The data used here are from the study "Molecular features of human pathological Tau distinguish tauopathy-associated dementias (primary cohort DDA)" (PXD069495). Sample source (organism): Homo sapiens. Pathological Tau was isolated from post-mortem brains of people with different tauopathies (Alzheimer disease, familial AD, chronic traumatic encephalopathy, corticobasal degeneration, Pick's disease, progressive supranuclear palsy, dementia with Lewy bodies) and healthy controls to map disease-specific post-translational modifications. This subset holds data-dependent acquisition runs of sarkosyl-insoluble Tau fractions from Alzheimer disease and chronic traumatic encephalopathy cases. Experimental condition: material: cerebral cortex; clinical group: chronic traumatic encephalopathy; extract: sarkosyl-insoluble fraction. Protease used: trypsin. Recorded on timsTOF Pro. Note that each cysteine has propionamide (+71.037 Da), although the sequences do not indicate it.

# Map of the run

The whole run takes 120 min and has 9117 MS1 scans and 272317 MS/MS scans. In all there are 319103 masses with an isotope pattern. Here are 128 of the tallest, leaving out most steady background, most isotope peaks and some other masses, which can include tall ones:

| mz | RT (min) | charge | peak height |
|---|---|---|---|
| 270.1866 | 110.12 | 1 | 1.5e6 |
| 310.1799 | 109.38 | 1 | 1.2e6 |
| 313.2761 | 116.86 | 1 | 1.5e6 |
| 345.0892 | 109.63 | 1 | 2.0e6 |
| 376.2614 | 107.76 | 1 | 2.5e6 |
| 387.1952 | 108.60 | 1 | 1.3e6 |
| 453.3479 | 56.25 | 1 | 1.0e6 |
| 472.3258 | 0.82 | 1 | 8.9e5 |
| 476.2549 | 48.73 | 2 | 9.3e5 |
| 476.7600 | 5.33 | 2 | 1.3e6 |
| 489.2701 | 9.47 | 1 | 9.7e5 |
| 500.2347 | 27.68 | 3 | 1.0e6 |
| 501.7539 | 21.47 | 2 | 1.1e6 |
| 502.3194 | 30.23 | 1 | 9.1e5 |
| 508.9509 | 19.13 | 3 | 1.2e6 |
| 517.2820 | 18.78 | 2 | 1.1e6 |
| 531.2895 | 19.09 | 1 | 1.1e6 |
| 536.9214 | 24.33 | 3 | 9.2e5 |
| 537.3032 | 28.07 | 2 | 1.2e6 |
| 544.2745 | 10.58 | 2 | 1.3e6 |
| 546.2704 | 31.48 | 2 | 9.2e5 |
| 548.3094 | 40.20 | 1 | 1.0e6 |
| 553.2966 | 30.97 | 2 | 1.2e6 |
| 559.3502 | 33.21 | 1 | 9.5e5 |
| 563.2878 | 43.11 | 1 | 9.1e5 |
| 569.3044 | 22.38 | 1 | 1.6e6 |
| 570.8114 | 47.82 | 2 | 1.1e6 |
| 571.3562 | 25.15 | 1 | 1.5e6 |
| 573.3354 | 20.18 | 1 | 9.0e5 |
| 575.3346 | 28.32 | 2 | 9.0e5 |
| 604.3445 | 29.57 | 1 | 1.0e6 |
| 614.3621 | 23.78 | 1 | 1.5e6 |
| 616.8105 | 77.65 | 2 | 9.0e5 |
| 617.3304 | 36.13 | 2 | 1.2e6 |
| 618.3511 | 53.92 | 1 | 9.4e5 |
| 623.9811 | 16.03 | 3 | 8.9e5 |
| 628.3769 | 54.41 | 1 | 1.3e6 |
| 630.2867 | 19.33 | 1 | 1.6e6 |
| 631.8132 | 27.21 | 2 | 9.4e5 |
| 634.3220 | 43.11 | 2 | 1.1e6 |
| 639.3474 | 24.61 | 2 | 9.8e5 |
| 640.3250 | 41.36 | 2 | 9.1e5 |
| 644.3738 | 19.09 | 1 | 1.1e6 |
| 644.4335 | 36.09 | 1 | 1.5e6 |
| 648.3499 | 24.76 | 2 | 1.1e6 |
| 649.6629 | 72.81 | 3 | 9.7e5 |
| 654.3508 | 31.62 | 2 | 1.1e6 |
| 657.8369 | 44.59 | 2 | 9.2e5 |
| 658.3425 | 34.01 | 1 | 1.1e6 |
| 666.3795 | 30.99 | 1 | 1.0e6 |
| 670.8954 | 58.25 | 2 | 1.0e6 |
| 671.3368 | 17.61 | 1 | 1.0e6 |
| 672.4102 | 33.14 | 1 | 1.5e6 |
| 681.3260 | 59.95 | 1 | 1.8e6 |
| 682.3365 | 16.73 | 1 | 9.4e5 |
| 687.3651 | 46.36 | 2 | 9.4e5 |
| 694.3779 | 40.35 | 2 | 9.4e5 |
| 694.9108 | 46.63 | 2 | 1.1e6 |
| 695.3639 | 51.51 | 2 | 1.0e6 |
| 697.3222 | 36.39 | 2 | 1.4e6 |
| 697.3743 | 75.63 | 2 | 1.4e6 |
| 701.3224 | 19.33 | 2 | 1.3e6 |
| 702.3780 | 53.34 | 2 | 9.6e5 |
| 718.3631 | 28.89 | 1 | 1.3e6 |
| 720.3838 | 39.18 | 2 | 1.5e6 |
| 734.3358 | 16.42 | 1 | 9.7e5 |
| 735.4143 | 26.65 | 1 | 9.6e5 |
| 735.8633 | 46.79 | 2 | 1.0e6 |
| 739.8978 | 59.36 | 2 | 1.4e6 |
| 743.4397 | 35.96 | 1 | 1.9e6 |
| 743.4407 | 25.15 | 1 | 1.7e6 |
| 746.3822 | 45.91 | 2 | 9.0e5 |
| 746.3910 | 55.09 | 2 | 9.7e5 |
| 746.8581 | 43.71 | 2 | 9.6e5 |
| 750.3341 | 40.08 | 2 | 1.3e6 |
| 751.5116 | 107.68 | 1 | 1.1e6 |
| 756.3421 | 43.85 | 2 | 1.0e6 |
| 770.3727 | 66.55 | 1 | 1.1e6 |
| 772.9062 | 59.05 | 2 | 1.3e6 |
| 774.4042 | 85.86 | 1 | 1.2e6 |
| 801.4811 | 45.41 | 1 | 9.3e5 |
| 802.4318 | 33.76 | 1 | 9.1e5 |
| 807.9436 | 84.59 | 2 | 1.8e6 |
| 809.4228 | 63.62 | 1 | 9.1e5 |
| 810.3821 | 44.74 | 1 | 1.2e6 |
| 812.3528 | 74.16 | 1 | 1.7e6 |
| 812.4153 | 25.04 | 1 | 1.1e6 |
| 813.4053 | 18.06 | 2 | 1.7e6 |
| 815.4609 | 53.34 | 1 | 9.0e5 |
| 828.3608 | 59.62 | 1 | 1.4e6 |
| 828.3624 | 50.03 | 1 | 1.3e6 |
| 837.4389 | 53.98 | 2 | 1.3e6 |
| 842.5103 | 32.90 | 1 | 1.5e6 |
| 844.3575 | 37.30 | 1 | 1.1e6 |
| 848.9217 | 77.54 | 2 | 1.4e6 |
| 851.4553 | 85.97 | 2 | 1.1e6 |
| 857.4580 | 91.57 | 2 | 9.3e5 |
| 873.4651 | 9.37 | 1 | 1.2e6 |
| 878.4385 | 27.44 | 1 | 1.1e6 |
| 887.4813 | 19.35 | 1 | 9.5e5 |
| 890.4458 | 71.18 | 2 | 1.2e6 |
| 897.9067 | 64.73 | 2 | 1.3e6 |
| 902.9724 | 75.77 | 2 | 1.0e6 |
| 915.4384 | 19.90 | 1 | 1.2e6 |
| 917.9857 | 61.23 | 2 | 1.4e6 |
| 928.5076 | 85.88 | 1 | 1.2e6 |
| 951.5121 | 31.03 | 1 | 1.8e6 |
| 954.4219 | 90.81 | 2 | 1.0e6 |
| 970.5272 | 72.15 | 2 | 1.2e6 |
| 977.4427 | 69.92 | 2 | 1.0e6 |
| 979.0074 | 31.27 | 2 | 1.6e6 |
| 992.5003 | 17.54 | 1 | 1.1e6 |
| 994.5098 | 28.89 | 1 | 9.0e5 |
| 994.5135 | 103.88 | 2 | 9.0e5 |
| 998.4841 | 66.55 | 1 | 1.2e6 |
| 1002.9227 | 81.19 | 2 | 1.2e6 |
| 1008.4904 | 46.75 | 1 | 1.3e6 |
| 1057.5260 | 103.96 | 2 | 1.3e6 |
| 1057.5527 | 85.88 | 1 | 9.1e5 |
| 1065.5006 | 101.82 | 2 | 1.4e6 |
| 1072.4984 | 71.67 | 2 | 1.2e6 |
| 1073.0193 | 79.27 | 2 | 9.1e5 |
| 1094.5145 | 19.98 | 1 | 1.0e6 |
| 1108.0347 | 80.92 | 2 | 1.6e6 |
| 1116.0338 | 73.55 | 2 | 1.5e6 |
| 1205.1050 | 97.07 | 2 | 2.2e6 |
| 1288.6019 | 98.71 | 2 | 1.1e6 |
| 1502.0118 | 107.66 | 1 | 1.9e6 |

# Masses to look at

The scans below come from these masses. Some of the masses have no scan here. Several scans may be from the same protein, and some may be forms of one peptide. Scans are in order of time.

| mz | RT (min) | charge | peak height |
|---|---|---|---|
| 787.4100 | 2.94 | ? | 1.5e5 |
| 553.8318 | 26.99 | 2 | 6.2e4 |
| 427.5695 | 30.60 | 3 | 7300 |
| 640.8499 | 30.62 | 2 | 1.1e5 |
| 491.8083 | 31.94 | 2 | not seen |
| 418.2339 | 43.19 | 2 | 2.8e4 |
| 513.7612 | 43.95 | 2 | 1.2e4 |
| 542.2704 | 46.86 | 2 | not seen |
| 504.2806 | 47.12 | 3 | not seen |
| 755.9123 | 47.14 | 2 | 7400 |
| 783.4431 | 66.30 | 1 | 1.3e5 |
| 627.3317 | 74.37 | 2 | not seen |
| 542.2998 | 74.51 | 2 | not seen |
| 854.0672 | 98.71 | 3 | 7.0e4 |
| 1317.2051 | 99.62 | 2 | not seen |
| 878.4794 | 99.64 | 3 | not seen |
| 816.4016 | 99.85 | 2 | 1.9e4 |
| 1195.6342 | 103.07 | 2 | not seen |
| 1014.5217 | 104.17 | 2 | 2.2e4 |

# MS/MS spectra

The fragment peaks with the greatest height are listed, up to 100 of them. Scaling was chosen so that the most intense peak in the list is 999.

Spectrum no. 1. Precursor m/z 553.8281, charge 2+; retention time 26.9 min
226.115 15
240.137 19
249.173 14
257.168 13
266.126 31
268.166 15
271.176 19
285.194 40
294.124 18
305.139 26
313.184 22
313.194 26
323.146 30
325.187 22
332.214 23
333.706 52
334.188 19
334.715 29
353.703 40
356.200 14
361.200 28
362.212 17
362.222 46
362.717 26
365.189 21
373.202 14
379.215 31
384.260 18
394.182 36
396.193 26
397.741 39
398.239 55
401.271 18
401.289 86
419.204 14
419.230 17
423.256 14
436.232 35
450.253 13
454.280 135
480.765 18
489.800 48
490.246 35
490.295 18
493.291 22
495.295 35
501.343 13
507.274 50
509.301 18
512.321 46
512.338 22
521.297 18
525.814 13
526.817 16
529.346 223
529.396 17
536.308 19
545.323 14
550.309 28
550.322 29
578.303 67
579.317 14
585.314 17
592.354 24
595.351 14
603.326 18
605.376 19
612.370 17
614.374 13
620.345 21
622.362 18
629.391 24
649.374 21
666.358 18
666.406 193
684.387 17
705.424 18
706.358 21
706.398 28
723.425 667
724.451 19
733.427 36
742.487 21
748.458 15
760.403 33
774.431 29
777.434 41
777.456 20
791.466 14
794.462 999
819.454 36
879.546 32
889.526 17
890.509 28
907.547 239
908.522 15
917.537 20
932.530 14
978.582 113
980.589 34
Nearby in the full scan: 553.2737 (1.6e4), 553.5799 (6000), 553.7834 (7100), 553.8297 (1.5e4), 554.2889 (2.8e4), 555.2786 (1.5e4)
What each peak is:
266.126,internal-HQ
271.176,y2-NH3
285.194,a4
313.184,b4
323.146,internal-GHQ
325.187,y5-NH3 2+
333.706,y5 2+
353.703,y6-NH3 2+
362.212,y6 2+
384.260,y3-NH3
394.182,internal-AGHQ
397.741,y7 2+
401.289,y3
436.232,internal-GHQL
454.280,y8 2+
489.800,y9 2+
512.321,y4-NH3
529.346,y4
550.309,a7
578.303,b7
649.374,y5-NH3
666.406,y5
706.358,b8
706.398,y6-NH3
723.425,y6
777.434,y7-NH3
794.462,y7
819.454,b9
890.509,y8-NH3
907.547,y8
932.530,b10
978.582,y9
Candidate sequences:
#1 GAALAGHQLIR | confident
From: DNA-dependent protein kinase catalytic subunit (PRKDC, P78527)

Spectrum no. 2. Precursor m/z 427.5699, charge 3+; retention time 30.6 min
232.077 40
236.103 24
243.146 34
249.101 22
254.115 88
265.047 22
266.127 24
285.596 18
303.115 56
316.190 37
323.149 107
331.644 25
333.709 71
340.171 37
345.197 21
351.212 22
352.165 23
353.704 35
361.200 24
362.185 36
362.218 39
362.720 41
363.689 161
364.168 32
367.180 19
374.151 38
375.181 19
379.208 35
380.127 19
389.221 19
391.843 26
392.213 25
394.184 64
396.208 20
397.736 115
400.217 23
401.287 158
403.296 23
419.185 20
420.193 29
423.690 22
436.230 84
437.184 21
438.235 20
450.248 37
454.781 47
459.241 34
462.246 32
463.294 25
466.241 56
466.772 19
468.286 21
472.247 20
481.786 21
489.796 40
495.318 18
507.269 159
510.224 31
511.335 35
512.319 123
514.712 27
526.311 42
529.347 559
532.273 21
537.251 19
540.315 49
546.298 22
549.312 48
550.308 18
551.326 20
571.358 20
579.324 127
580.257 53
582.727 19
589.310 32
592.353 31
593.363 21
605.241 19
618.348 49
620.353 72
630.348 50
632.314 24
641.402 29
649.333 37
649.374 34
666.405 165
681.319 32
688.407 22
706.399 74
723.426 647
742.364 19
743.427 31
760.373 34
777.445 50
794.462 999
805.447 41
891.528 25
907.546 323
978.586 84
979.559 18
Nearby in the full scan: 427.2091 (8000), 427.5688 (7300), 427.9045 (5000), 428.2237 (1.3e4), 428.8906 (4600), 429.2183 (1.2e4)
Relative to scan 1, the neutral mass is about 174.05 Da heavier. Recurring here: that scan's y5 2+, y6, y6 2+, y7, y7 2+, y8, y9 and y9 2+.
What each peak is:
232.077,b2
266.127,internal-HQ
303.115,b3
323.149,internal-GHQ
333.709,y5 2+
353.704,y6-NH3 2+
362.218,y6 2+
374.151,b4
379.208,internal-HQL
389.221,y7-NH3 2+
394.184,internal-AGHQ
397.736,y7 2+
401.287,y3
436.230,internal-GHQL
489.796,y9 2+
511.335,y4-H2O
512.319,y4-NH3
529.347,y4
649.374,y5-NH3
666.405,y5
706.399,y6-NH3
723.426,y6
777.445,y7-NH3
794.462,y7
907.546,y8
978.586,y9
Candidate sequences:
#1 CGAALAGHQLIR | confident
From: DNA-dependent protein kinase catalytic subunit (PRKDC, P78527)

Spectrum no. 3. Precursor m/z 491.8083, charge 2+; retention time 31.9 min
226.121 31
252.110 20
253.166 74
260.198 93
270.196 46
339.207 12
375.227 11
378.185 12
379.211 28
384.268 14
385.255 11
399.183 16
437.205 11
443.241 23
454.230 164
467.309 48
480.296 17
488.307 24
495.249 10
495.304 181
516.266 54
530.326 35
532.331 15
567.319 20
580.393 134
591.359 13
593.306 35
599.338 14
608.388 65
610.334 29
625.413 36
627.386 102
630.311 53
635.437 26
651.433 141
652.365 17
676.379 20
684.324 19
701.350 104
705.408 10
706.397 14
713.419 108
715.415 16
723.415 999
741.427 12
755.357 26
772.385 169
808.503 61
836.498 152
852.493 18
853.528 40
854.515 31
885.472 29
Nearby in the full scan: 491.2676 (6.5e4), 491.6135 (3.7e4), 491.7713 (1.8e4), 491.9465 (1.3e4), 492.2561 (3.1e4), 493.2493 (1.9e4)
What each peak is:
253.166,b2-NH3
260.198,y2
270.196,b2
375.227,y3
454.230,internal-PQID
467.309,a4
488.307,y4
495.304,b4
580.393,a5
591.359,b5-NH3
599.338,y5-NH3
608.388,b5
705.408,b6-H2O
706.397,b6-NH3
713.419,y6
723.415,b6
808.503,a7
836.498,b7
852.493,y7-NH3
Candidate sequences:
#1 IRPQIDLK | confident
From: DNA-dependent protein kinase catalytic subunit (PRKDC, P78527)

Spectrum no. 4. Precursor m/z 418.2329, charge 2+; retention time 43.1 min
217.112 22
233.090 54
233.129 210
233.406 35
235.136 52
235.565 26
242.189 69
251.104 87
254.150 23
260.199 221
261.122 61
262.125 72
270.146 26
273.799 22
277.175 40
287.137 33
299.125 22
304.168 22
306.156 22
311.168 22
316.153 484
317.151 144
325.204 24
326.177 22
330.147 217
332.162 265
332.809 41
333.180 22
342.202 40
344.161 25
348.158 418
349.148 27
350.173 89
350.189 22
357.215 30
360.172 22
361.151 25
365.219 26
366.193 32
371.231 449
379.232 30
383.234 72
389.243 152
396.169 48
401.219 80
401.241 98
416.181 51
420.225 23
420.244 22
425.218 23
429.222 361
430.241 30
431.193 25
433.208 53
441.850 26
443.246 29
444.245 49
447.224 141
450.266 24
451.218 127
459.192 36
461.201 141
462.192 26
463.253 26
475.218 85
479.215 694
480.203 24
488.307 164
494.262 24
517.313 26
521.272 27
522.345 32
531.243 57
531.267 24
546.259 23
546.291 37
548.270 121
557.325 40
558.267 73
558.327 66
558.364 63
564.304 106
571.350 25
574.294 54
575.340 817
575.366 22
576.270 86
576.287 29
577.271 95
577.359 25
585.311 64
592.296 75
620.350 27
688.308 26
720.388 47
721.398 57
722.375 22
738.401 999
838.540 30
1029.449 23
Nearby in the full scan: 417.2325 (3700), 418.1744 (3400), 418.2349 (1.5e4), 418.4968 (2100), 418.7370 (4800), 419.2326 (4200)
What each peak is:
233.090,internal-YS-H2O
233.129,a2
251.104,internal-YS
260.199,y2
261.122,b2
316.153,internal-SVE
330.147,b3-H2O
332.162,internal-YSV-H2O
342.202,internal-VEI
348.158,b3
350.173,internal-YSV
371.231,y3-H2O
389.243,y3
447.224,b4
479.215,internal-YSVE
488.307,y4
548.270,a5
557.325,y5-H2O
558.267,b5-H2O
575.340,y5
576.270,b5
720.388,y6-H2O
738.401,y6
Candidate sequences:
#1 PYSVEIK | fairly confident
From: DNA-dependent protein kinase catalytic subunit (PRKDC, P78527)

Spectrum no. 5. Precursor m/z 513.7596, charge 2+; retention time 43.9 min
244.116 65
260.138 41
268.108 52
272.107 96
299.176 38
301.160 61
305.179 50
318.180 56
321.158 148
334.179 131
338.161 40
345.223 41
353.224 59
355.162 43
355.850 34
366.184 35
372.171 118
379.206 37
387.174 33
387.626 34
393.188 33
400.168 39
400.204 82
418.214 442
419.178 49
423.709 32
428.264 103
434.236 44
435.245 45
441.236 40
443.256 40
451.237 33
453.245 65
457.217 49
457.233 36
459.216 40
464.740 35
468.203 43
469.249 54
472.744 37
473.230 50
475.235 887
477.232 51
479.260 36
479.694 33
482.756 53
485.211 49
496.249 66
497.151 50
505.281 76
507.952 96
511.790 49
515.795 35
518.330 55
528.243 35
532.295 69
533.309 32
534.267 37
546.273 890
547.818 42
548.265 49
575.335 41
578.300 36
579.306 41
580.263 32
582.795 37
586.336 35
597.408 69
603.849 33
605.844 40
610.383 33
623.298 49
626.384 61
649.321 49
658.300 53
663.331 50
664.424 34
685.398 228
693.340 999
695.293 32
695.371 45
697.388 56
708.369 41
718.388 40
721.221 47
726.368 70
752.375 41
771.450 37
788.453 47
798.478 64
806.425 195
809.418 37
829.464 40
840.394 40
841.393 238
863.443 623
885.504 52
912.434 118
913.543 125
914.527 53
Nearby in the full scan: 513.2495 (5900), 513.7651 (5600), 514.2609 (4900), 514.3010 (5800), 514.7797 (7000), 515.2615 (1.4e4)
What each peak is:
272.107,internal-PC
318.180,internal-GLF
321.158,y2
334.179,b3
400.168,internal-AGPC
400.204,y3-H2O
418.214,y3
423.709,y8-NH3 2+
475.235,y4
534.267,b5-H2O
546.273,y5
693.340,y6
806.425,y7
863.443,y8
Candidate sequences:
#1 YGLFAGPCK | confident
From: DNA-dependent protein kinase catalytic subunit (PRKDC, P78527)

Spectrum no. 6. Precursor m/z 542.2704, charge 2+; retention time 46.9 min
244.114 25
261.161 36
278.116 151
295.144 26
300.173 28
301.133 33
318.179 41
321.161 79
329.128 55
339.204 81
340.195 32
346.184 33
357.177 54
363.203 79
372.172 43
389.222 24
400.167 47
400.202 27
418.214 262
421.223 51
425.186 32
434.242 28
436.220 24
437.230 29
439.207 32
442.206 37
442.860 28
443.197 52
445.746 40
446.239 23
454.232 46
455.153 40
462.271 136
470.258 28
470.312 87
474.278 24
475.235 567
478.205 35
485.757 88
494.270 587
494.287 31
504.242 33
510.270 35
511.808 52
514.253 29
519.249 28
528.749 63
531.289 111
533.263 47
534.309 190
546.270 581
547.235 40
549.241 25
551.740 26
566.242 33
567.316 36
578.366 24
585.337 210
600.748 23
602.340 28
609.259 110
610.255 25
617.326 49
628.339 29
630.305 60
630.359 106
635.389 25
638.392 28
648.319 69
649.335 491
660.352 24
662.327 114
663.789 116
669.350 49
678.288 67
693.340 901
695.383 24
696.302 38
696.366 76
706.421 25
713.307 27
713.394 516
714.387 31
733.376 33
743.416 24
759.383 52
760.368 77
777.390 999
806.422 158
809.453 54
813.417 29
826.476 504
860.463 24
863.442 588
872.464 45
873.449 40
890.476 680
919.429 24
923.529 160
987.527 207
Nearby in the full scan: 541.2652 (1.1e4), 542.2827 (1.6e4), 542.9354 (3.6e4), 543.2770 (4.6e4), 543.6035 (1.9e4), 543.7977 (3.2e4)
Against scan 5, this peptide measures about 57.02 Da heavier. The peaks in common include that scan's y2, y3, y4, y5, y6, y7 and y8.
What each peak is:
278.116,b3
318.179,internal-GLF
321.161,y2
329.128,internal-GPC
389.222,internal-GLFA
400.167,internal-AGPC
400.202,y3-H2O
418.214,y3
475.235,y4
533.263,precursor-H2O 2+
546.270,y5
648.319,b7-H2O
693.340,y6
806.422,y7
863.442,y8
919.429,b9-H2O
Candidate sequences:
#1 GYGLFAGPCK | confident
From: DNA-dependent protein kinase catalytic subunit (PRKDC, P78527)

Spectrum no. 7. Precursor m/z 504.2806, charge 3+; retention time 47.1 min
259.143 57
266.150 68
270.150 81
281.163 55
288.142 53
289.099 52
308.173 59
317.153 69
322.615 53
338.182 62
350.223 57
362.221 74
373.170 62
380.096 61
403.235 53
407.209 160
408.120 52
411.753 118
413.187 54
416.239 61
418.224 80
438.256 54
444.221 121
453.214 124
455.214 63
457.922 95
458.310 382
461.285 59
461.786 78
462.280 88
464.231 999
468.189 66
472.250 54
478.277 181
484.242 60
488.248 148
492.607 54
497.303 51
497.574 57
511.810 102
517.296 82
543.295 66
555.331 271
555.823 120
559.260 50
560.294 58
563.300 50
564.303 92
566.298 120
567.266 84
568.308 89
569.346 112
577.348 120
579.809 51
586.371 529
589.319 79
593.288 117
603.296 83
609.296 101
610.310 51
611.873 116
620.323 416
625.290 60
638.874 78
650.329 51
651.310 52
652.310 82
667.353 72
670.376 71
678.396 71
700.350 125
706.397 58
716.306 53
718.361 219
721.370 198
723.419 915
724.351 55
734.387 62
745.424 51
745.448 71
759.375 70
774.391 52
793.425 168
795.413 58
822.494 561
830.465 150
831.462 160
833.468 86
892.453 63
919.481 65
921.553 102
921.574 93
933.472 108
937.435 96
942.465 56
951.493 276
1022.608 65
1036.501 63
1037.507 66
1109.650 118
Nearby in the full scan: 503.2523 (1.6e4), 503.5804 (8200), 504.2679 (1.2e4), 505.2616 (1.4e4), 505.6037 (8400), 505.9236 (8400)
What each peak is:
289.099,b2
362.221,y6 2+
403.235,y7-NH3 2+
411.753,y7 2+
458.310,y4
461.285,y8 2+
511.810,y9 2+
555.331,y10 2+
569.346,y5-NH3
586.371,y5
611.873,y11 2+
706.397,y6-NH3
723.419,y6
822.494,y7
921.553,y8
1022.608,y9
1036.501,b9-NH3
1037.507,b9-NH3 iso1
1109.650,y10
Candidate sequences:
#1 NCISTVVHQGLIR | confident
From: DNA-dependent protein kinase catalytic subunit (PRKDC, P78527)
Probably co-isolated: NLLHVTDTGVGMTR, charge 3, m/z 505.27; its peaks: y3 407.209, y4 464.231, b4 478.277, y5 563.300, b5 577.348, y6 620.323, b6 678.396, y7 721.370, b7 793.425, b9 951.493

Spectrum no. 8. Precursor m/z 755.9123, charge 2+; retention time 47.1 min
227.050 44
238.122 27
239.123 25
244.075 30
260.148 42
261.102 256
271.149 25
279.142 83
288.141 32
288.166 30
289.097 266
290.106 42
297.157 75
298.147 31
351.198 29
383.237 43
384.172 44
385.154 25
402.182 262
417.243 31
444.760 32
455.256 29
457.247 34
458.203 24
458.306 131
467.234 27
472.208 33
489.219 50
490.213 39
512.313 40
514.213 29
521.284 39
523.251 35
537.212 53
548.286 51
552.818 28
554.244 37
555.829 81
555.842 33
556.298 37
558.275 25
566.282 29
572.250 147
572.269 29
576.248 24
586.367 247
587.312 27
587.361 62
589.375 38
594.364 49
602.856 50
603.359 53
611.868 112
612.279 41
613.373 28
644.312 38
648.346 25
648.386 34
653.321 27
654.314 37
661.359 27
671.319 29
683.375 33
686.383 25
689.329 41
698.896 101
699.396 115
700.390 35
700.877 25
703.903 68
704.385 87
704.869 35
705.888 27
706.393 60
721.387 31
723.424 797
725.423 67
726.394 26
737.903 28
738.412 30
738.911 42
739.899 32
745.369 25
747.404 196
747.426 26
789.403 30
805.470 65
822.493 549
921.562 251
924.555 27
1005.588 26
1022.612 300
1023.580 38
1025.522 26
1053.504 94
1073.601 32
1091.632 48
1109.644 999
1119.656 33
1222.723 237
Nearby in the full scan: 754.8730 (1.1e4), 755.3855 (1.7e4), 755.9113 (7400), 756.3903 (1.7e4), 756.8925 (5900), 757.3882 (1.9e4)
Same neutral mass as scan 7, at another charge and at about the same time. Recurring here: that scan's y4, y5, y6, y7, y8, y9, y10 and y11 2+.
What each peak is:
261.102,a2
289.097,b2
384.172,b3-H2O
385.154,b3-NH3
402.182,b3
458.306,y4
489.219,b4
572.250,b5-H2O
586.367,y5
602.856,y11-H2O 2+
603.359,y11-NH3 2+
611.868,y11 2+
671.319,b6-H2O
689.329,b6
698.896,y12 2+
699.396,y12 2+ iso1
706.393,y6-NH3
723.424,y6
747.404,precursor-NH3 2+
805.470,y7-NH3
822.493,y7
921.562,y8
1005.588,y9-NH3
1022.612,y9
1025.522,a9
1053.504,b9
1091.632,y10-H2O
1109.644,y10
1222.723,y11
Candidate sequences:
#1 NCISTVVHQGLIR | confident
From: DNA-dependent protein kinase catalytic subunit (PRKDC, P78527)

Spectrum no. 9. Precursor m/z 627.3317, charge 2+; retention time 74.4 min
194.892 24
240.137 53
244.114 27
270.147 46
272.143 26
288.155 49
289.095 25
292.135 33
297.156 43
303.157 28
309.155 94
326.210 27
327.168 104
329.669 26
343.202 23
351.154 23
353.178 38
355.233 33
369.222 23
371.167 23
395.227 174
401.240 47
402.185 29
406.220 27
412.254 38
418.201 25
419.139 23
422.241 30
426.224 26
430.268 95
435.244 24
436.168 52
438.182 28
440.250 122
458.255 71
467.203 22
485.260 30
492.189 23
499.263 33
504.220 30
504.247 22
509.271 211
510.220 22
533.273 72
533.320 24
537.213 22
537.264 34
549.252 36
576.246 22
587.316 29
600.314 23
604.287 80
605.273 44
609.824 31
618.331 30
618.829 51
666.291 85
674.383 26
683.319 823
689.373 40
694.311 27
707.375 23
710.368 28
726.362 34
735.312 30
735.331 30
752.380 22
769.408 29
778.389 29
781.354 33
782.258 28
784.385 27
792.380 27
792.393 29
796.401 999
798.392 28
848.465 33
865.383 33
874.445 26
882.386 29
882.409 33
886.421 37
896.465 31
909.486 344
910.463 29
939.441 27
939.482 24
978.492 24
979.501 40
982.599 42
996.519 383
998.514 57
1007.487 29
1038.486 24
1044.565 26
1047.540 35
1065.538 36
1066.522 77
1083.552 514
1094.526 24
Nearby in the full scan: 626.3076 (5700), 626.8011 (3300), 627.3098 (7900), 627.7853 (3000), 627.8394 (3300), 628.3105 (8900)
What each peak is:
240.137,b3-H2O
270.147,internal-LSS-H2O
288.155,internal-LSS
289.095,internal-CN
327.168,b4-H2O
395.227,y3
401.240,internal-LSSL
430.268,a5
436.168,internal-CNF
440.250,b5-H2O
458.255,b5
509.271,y4
533.273,y9-H2O 2+
537.213,internal-CNFT
549.252,internal-LCNF
618.331,precursor-H2O 2+
666.291,y5-NH3
683.319,y5
778.389,y6-H2O
796.401,y6
909.486,y7
979.501,y8-NH3
996.519,y8
1065.538,y9-H2O
1066.522,y9-NH3
1083.552,y9
Candidate sequences:
#1 GLSSLLCNFTK | confident
From: DNA-dependent protein kinase catalytic subunit (PRKDC, P78527)

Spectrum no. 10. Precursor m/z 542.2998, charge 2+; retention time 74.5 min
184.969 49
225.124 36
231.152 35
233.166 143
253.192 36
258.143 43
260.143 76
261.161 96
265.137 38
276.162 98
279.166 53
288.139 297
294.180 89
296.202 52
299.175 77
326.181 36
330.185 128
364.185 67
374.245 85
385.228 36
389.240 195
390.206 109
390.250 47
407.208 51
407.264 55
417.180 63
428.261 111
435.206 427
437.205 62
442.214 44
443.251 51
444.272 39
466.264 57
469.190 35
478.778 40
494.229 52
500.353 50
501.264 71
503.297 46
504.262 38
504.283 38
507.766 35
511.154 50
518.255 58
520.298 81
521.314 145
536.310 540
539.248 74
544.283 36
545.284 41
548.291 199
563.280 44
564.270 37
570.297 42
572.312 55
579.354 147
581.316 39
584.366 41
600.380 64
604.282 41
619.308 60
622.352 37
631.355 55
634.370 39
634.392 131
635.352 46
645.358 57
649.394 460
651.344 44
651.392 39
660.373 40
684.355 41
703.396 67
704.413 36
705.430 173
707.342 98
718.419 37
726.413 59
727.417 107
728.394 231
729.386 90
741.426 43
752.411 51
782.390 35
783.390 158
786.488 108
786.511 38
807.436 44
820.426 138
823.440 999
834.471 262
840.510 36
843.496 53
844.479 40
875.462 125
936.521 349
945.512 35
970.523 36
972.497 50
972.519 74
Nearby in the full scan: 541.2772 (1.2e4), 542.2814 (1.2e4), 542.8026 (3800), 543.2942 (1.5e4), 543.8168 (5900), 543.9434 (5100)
What each peak is:
233.166,a2
258.143,y2-H2O
260.143,y4-NH3 2+
261.161,b2
374.245,internal-IFL
389.240,y3
390.206,internal-FLE
407.208,a3
435.206,b3
520.298,a4
536.310,y4
548.291,b4
649.394,y5
823.440,y6
936.521,y7
Candidate sequences:
#1 FLCIFLEK | confident
From: DNA-dependent protein kinase catalytic subunit (PRKDC, P78527)

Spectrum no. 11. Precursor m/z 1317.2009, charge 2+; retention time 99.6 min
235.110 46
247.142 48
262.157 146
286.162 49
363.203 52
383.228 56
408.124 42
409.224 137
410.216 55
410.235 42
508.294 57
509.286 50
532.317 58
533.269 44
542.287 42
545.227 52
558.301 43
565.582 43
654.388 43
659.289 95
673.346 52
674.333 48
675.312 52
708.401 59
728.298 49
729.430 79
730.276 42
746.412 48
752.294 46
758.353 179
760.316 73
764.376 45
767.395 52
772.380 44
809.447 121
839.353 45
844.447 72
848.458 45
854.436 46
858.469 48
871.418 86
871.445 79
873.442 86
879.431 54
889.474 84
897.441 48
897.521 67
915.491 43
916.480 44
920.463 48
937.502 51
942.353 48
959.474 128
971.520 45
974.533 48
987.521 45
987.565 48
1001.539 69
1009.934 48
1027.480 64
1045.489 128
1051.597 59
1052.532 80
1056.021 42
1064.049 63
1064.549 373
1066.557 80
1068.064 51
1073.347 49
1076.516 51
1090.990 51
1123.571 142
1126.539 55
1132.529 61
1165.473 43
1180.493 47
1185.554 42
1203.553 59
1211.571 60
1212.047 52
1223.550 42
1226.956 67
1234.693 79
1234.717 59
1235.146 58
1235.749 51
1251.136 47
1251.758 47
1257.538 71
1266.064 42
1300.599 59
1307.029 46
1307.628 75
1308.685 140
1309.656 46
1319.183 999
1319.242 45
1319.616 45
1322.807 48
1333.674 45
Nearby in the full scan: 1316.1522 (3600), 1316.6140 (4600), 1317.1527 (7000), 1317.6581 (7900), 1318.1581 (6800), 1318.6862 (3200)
What each peak is:
409.224,y3
508.294,y4
659.289,b6
708.401,y6
758.353,b7
809.447,y7
871.445,b8
937.502,y8
1027.480,b10-H2O
1045.489,b10
1066.557,y20-NH3 2+
1132.529,b11
1211.571,b12-H2O
1234.717,y11
1300.599,b13
1308.685,precursor-NH3 2+
Candidate sequences:
#1 GLGQECVLSSSPAVLALQTSLVFSR | confident
From: DNA-dependent protein kinase catalytic subunit (PRKDC, P78527)

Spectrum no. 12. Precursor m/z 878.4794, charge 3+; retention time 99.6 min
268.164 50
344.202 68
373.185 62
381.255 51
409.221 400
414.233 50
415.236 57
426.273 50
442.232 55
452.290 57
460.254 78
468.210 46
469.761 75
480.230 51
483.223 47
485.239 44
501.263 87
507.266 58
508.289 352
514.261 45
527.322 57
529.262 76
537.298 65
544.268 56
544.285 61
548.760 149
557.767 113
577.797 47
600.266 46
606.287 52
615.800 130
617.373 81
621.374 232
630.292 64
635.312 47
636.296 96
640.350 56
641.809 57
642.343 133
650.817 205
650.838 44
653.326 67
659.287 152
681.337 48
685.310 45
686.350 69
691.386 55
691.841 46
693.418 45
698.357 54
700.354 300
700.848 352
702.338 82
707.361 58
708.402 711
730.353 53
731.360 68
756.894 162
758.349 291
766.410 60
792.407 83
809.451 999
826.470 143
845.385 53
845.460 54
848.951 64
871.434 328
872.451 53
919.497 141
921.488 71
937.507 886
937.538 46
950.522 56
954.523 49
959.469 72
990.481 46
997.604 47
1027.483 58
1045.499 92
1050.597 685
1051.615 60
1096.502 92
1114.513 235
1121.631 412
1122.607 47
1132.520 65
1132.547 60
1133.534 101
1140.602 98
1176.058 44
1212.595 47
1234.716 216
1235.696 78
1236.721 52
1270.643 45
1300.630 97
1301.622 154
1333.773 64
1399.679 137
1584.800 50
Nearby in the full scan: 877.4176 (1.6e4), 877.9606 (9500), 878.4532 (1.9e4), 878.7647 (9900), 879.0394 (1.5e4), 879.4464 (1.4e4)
Same neutral mass as scan 11, in a different charge state and at about the same time. The peaks in common include that scan's b10, b11, y3, y4, y6, y7, y8 and y11.
What each peak is:
268.164,internal-PAV
409.221,y3
414.233,internal-ALQT
426.273,internal-LALQ
452.290,internal-PAVLA
460.254,y8-H2O 2+
468.210,b5-NH3
485.239,b5
508.289,y4
621.374,y5
659.287,b6
691.386,y6-NH3
708.402,y6
730.353,a7
758.349,b7
809.451,y7
871.434,b8
919.497,y8-H2O
937.507,y8
1027.483,b10-H2O
1045.499,b10
1050.597,y9
1114.513,b11-H2O
1121.631,y10
1132.520,b11
1234.716,y11
1300.630,b13
1333.773,y12
1399.679,b14
Candidate sequences:
#1 GLGQECVLSSSPAVLALQTSLVFSR | confident
From: DNA-dependent protein kinase catalytic subunit (PRKDC, P78527)

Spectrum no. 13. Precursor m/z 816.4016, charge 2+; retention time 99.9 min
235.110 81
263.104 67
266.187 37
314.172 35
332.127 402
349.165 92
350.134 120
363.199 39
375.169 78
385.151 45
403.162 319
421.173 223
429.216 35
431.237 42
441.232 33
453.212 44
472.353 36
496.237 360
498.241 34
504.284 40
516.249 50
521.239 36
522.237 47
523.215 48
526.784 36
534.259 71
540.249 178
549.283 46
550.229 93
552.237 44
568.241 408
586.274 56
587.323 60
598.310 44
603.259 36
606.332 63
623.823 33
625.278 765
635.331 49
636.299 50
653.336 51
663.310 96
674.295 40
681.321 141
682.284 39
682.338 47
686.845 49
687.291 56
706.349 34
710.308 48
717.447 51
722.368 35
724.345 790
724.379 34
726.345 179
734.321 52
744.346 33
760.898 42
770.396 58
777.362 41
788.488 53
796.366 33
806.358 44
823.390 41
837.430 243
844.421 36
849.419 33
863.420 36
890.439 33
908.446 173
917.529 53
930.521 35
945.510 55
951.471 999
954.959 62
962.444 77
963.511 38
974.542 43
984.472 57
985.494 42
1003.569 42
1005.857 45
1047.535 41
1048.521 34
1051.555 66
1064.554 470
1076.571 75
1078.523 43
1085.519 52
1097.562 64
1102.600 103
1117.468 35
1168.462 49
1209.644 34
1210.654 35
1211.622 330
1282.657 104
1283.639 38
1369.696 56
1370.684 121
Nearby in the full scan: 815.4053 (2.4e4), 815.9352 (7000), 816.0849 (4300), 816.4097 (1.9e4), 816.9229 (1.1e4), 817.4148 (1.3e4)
What each peak is:
235.110,a2
263.104,b2
332.127,b3-H2O
349.165,y2
350.134,b3
403.162,b4-H2O
421.173,b4
453.212,internal-FSAF
496.237,y3
540.249,a5
550.229,b5-H2O
568.241,b5
625.278,y4
663.310,b6-H2O
681.321,b6
724.345,y5
777.362,b7-H2O
837.430,y6
890.439,b8-H2O
908.446,b8
951.471,y7
1047.535,y8-NH3
1064.554,y8
1211.622,y9
1282.657,y10
1283.639,b11
1369.696,y11
Candidate sequences:
#1 DFSAFINLVEFCR | confident
From: DNA-dependent protein kinase catalytic subunit (PRKDC, P78527)

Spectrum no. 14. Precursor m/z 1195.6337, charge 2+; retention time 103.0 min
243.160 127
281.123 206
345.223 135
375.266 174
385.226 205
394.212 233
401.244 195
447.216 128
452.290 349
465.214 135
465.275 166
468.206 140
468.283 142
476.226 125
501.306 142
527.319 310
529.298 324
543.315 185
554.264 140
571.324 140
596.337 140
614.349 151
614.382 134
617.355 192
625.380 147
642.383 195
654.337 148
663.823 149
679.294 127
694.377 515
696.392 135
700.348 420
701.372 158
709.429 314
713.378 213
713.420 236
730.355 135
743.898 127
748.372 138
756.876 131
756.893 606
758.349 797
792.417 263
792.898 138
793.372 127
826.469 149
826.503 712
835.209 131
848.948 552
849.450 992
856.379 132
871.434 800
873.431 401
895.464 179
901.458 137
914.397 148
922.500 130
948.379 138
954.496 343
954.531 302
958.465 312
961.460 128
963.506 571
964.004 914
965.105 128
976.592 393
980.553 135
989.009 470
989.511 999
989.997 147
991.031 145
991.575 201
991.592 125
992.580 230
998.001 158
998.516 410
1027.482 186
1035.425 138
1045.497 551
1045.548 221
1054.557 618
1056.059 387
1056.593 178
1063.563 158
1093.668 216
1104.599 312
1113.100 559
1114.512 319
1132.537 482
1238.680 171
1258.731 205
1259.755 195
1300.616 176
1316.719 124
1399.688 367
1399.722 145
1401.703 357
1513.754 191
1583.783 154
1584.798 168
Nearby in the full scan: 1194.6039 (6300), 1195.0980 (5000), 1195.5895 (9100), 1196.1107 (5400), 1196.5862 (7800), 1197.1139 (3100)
Relative to scan 11, the neutral mass is about 243.13 Da lighter. The peaks in common include that scan's b7, b8, b10, b11 and b13. Moved by the same mass: that scan's y6 to 465.275 (y4 here), y8 to 694.377 (y6 here), y11 to 991.575 (y9 here).
What each peak is:
465.275,y4
468.206,b5-NH3
694.377,y6
730.355,a7
758.349,b7
871.434,b8
958.465,b9
991.575,y9
992.580,y9 iso1
1027.482,b10-H2O
1045.497,b10
1114.512,b11-H2O
1132.537,b11
1258.731,y12
1300.616,b13
1399.688,b14
Candidate sequences:
#1 GLGQECVLSSSPAVLALQTSLVF | fairly confident
From: DNA-dependent protein kinase catalytic subunit (PRKDC, P78527)

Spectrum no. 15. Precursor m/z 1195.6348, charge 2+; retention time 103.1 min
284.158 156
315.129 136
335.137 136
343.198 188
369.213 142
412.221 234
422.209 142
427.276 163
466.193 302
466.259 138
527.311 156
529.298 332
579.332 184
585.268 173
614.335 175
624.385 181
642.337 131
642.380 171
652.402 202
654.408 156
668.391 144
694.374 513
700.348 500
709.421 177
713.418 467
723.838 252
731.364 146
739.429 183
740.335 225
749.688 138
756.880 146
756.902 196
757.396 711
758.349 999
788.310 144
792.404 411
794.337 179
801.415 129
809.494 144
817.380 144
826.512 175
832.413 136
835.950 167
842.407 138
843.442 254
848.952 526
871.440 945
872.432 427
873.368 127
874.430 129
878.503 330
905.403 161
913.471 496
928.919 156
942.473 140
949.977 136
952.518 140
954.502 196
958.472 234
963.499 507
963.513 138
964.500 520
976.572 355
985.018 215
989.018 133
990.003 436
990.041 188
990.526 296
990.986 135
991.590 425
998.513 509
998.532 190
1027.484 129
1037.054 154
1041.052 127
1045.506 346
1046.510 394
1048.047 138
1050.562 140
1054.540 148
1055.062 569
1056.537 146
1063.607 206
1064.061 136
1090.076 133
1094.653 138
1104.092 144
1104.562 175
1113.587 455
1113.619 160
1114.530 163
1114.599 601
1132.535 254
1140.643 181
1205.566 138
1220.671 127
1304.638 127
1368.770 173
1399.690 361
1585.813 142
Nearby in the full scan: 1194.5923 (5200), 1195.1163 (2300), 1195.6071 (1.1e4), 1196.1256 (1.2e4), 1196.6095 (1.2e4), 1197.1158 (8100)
Same precursor as scan 14 and at about the same time. The peaks in common include that scan's b7, b8, b9, b10, b11, b14, y6 and y9.
What each peak is:
694.374,y6
740.335,b7-H2O
758.349,b7
843.442,a8
871.440,b8
878.503,y8
958.472,b9
991.590,y9
1027.484,b10-H2O
1045.506,b10
1046.510,b10 iso1
1114.530,b11-H2O
1132.535,b11
1399.690,b14
Candidate sequences:
#1 GLGQECVLSSSPAVLALQTSLVF | fairly confident
From: DNA-dependent protein kinase catalytic subunit (PRKDC, P78527)

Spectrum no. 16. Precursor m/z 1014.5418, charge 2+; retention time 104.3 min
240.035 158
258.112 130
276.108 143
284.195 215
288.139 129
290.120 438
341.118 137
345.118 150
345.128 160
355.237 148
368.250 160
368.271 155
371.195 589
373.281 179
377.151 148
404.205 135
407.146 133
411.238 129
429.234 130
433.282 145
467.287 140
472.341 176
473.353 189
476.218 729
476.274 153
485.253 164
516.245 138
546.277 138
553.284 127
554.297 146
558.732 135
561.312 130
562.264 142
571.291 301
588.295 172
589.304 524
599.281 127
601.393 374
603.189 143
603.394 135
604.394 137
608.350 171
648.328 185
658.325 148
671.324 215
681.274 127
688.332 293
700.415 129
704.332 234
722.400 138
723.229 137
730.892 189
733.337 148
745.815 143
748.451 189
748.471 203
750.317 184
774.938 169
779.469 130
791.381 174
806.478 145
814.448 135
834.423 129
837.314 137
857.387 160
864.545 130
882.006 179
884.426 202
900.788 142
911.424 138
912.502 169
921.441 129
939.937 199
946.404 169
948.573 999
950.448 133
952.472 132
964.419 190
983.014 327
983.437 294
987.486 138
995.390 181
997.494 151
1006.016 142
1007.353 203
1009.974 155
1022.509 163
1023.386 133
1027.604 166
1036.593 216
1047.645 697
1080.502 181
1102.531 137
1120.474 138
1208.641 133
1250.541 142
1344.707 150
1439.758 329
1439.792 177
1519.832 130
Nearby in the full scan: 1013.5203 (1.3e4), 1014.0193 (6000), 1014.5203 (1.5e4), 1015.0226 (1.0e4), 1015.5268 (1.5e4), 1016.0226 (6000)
What each peak is:
345.118,b3-H2O
373.281,y3
472.341,y4
476.218,b4
516.245,internal-CLLD
571.291,b5-H2O
589.304,b5
601.393,y5
704.332,b6
748.451,y6
948.573,y8
964.419,b8-NH3
1006.016,precursor-NH3 2+
1047.645,y9
1080.502,b9
1439.792,y12
Candidate sequences:
#1 STCLLDNYVSLFEVLLK | confident
From: DNA-dependent protein kinase catalytic subunit (PRKDC, P78527)

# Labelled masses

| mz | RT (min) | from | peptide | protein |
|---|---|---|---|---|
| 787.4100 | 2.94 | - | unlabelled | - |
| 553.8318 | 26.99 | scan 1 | GAALAGHQLIR | PRKDC |
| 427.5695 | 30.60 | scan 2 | CGAALAGHQLIR | PRKDC |
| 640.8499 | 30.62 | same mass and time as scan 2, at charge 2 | CGAALAGHQLIR | PRKDC |
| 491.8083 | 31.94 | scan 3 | IRPQIDLK | PRKDC |
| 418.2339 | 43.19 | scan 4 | PYSVEIK | PRKDC |
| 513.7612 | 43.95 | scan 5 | YGLFAGPCK | PRKDC |
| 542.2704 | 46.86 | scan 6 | GYGLFAGPCK | PRKDC |
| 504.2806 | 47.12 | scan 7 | NCISTVVHQGLIR | PRKDC |
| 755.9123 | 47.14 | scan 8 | NCISTVVHQGLIR | PRKDC |
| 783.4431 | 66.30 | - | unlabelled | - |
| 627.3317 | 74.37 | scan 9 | GLSSLLCNFTK | PRKDC |
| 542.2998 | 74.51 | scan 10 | FLCIFLEK | PRKDC |
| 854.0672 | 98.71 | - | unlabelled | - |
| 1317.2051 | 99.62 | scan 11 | GLGQECVLSSSPAVLALQTSLVFSR | PRKDC |
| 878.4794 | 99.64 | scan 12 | GLGQECVLSSSPAVLALQTSLVFSR | PRKDC |
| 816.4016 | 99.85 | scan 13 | DFSAFINLVEFCR | PRKDC |
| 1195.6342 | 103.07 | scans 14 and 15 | GLGQECVLSSSPAVLALQTSLVF | PRKDC |
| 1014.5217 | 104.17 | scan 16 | STCLLDNYVSLFEVLLK | PRKDC |

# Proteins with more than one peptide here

- Scans 1, 2, 3, 4, 5, 6, 7, 8, 9, 10, 11, 12, 13, 14, 15 and 16: 13 peptides of DNA-dependent protein kinase catalytic subunit (PRKDC, P78527). These scans cover residues 25-61, 88-95, 102-108, 226-236, 256-263, 283-299, 365-374, 477-489 and 619-631 of its 4128 residues.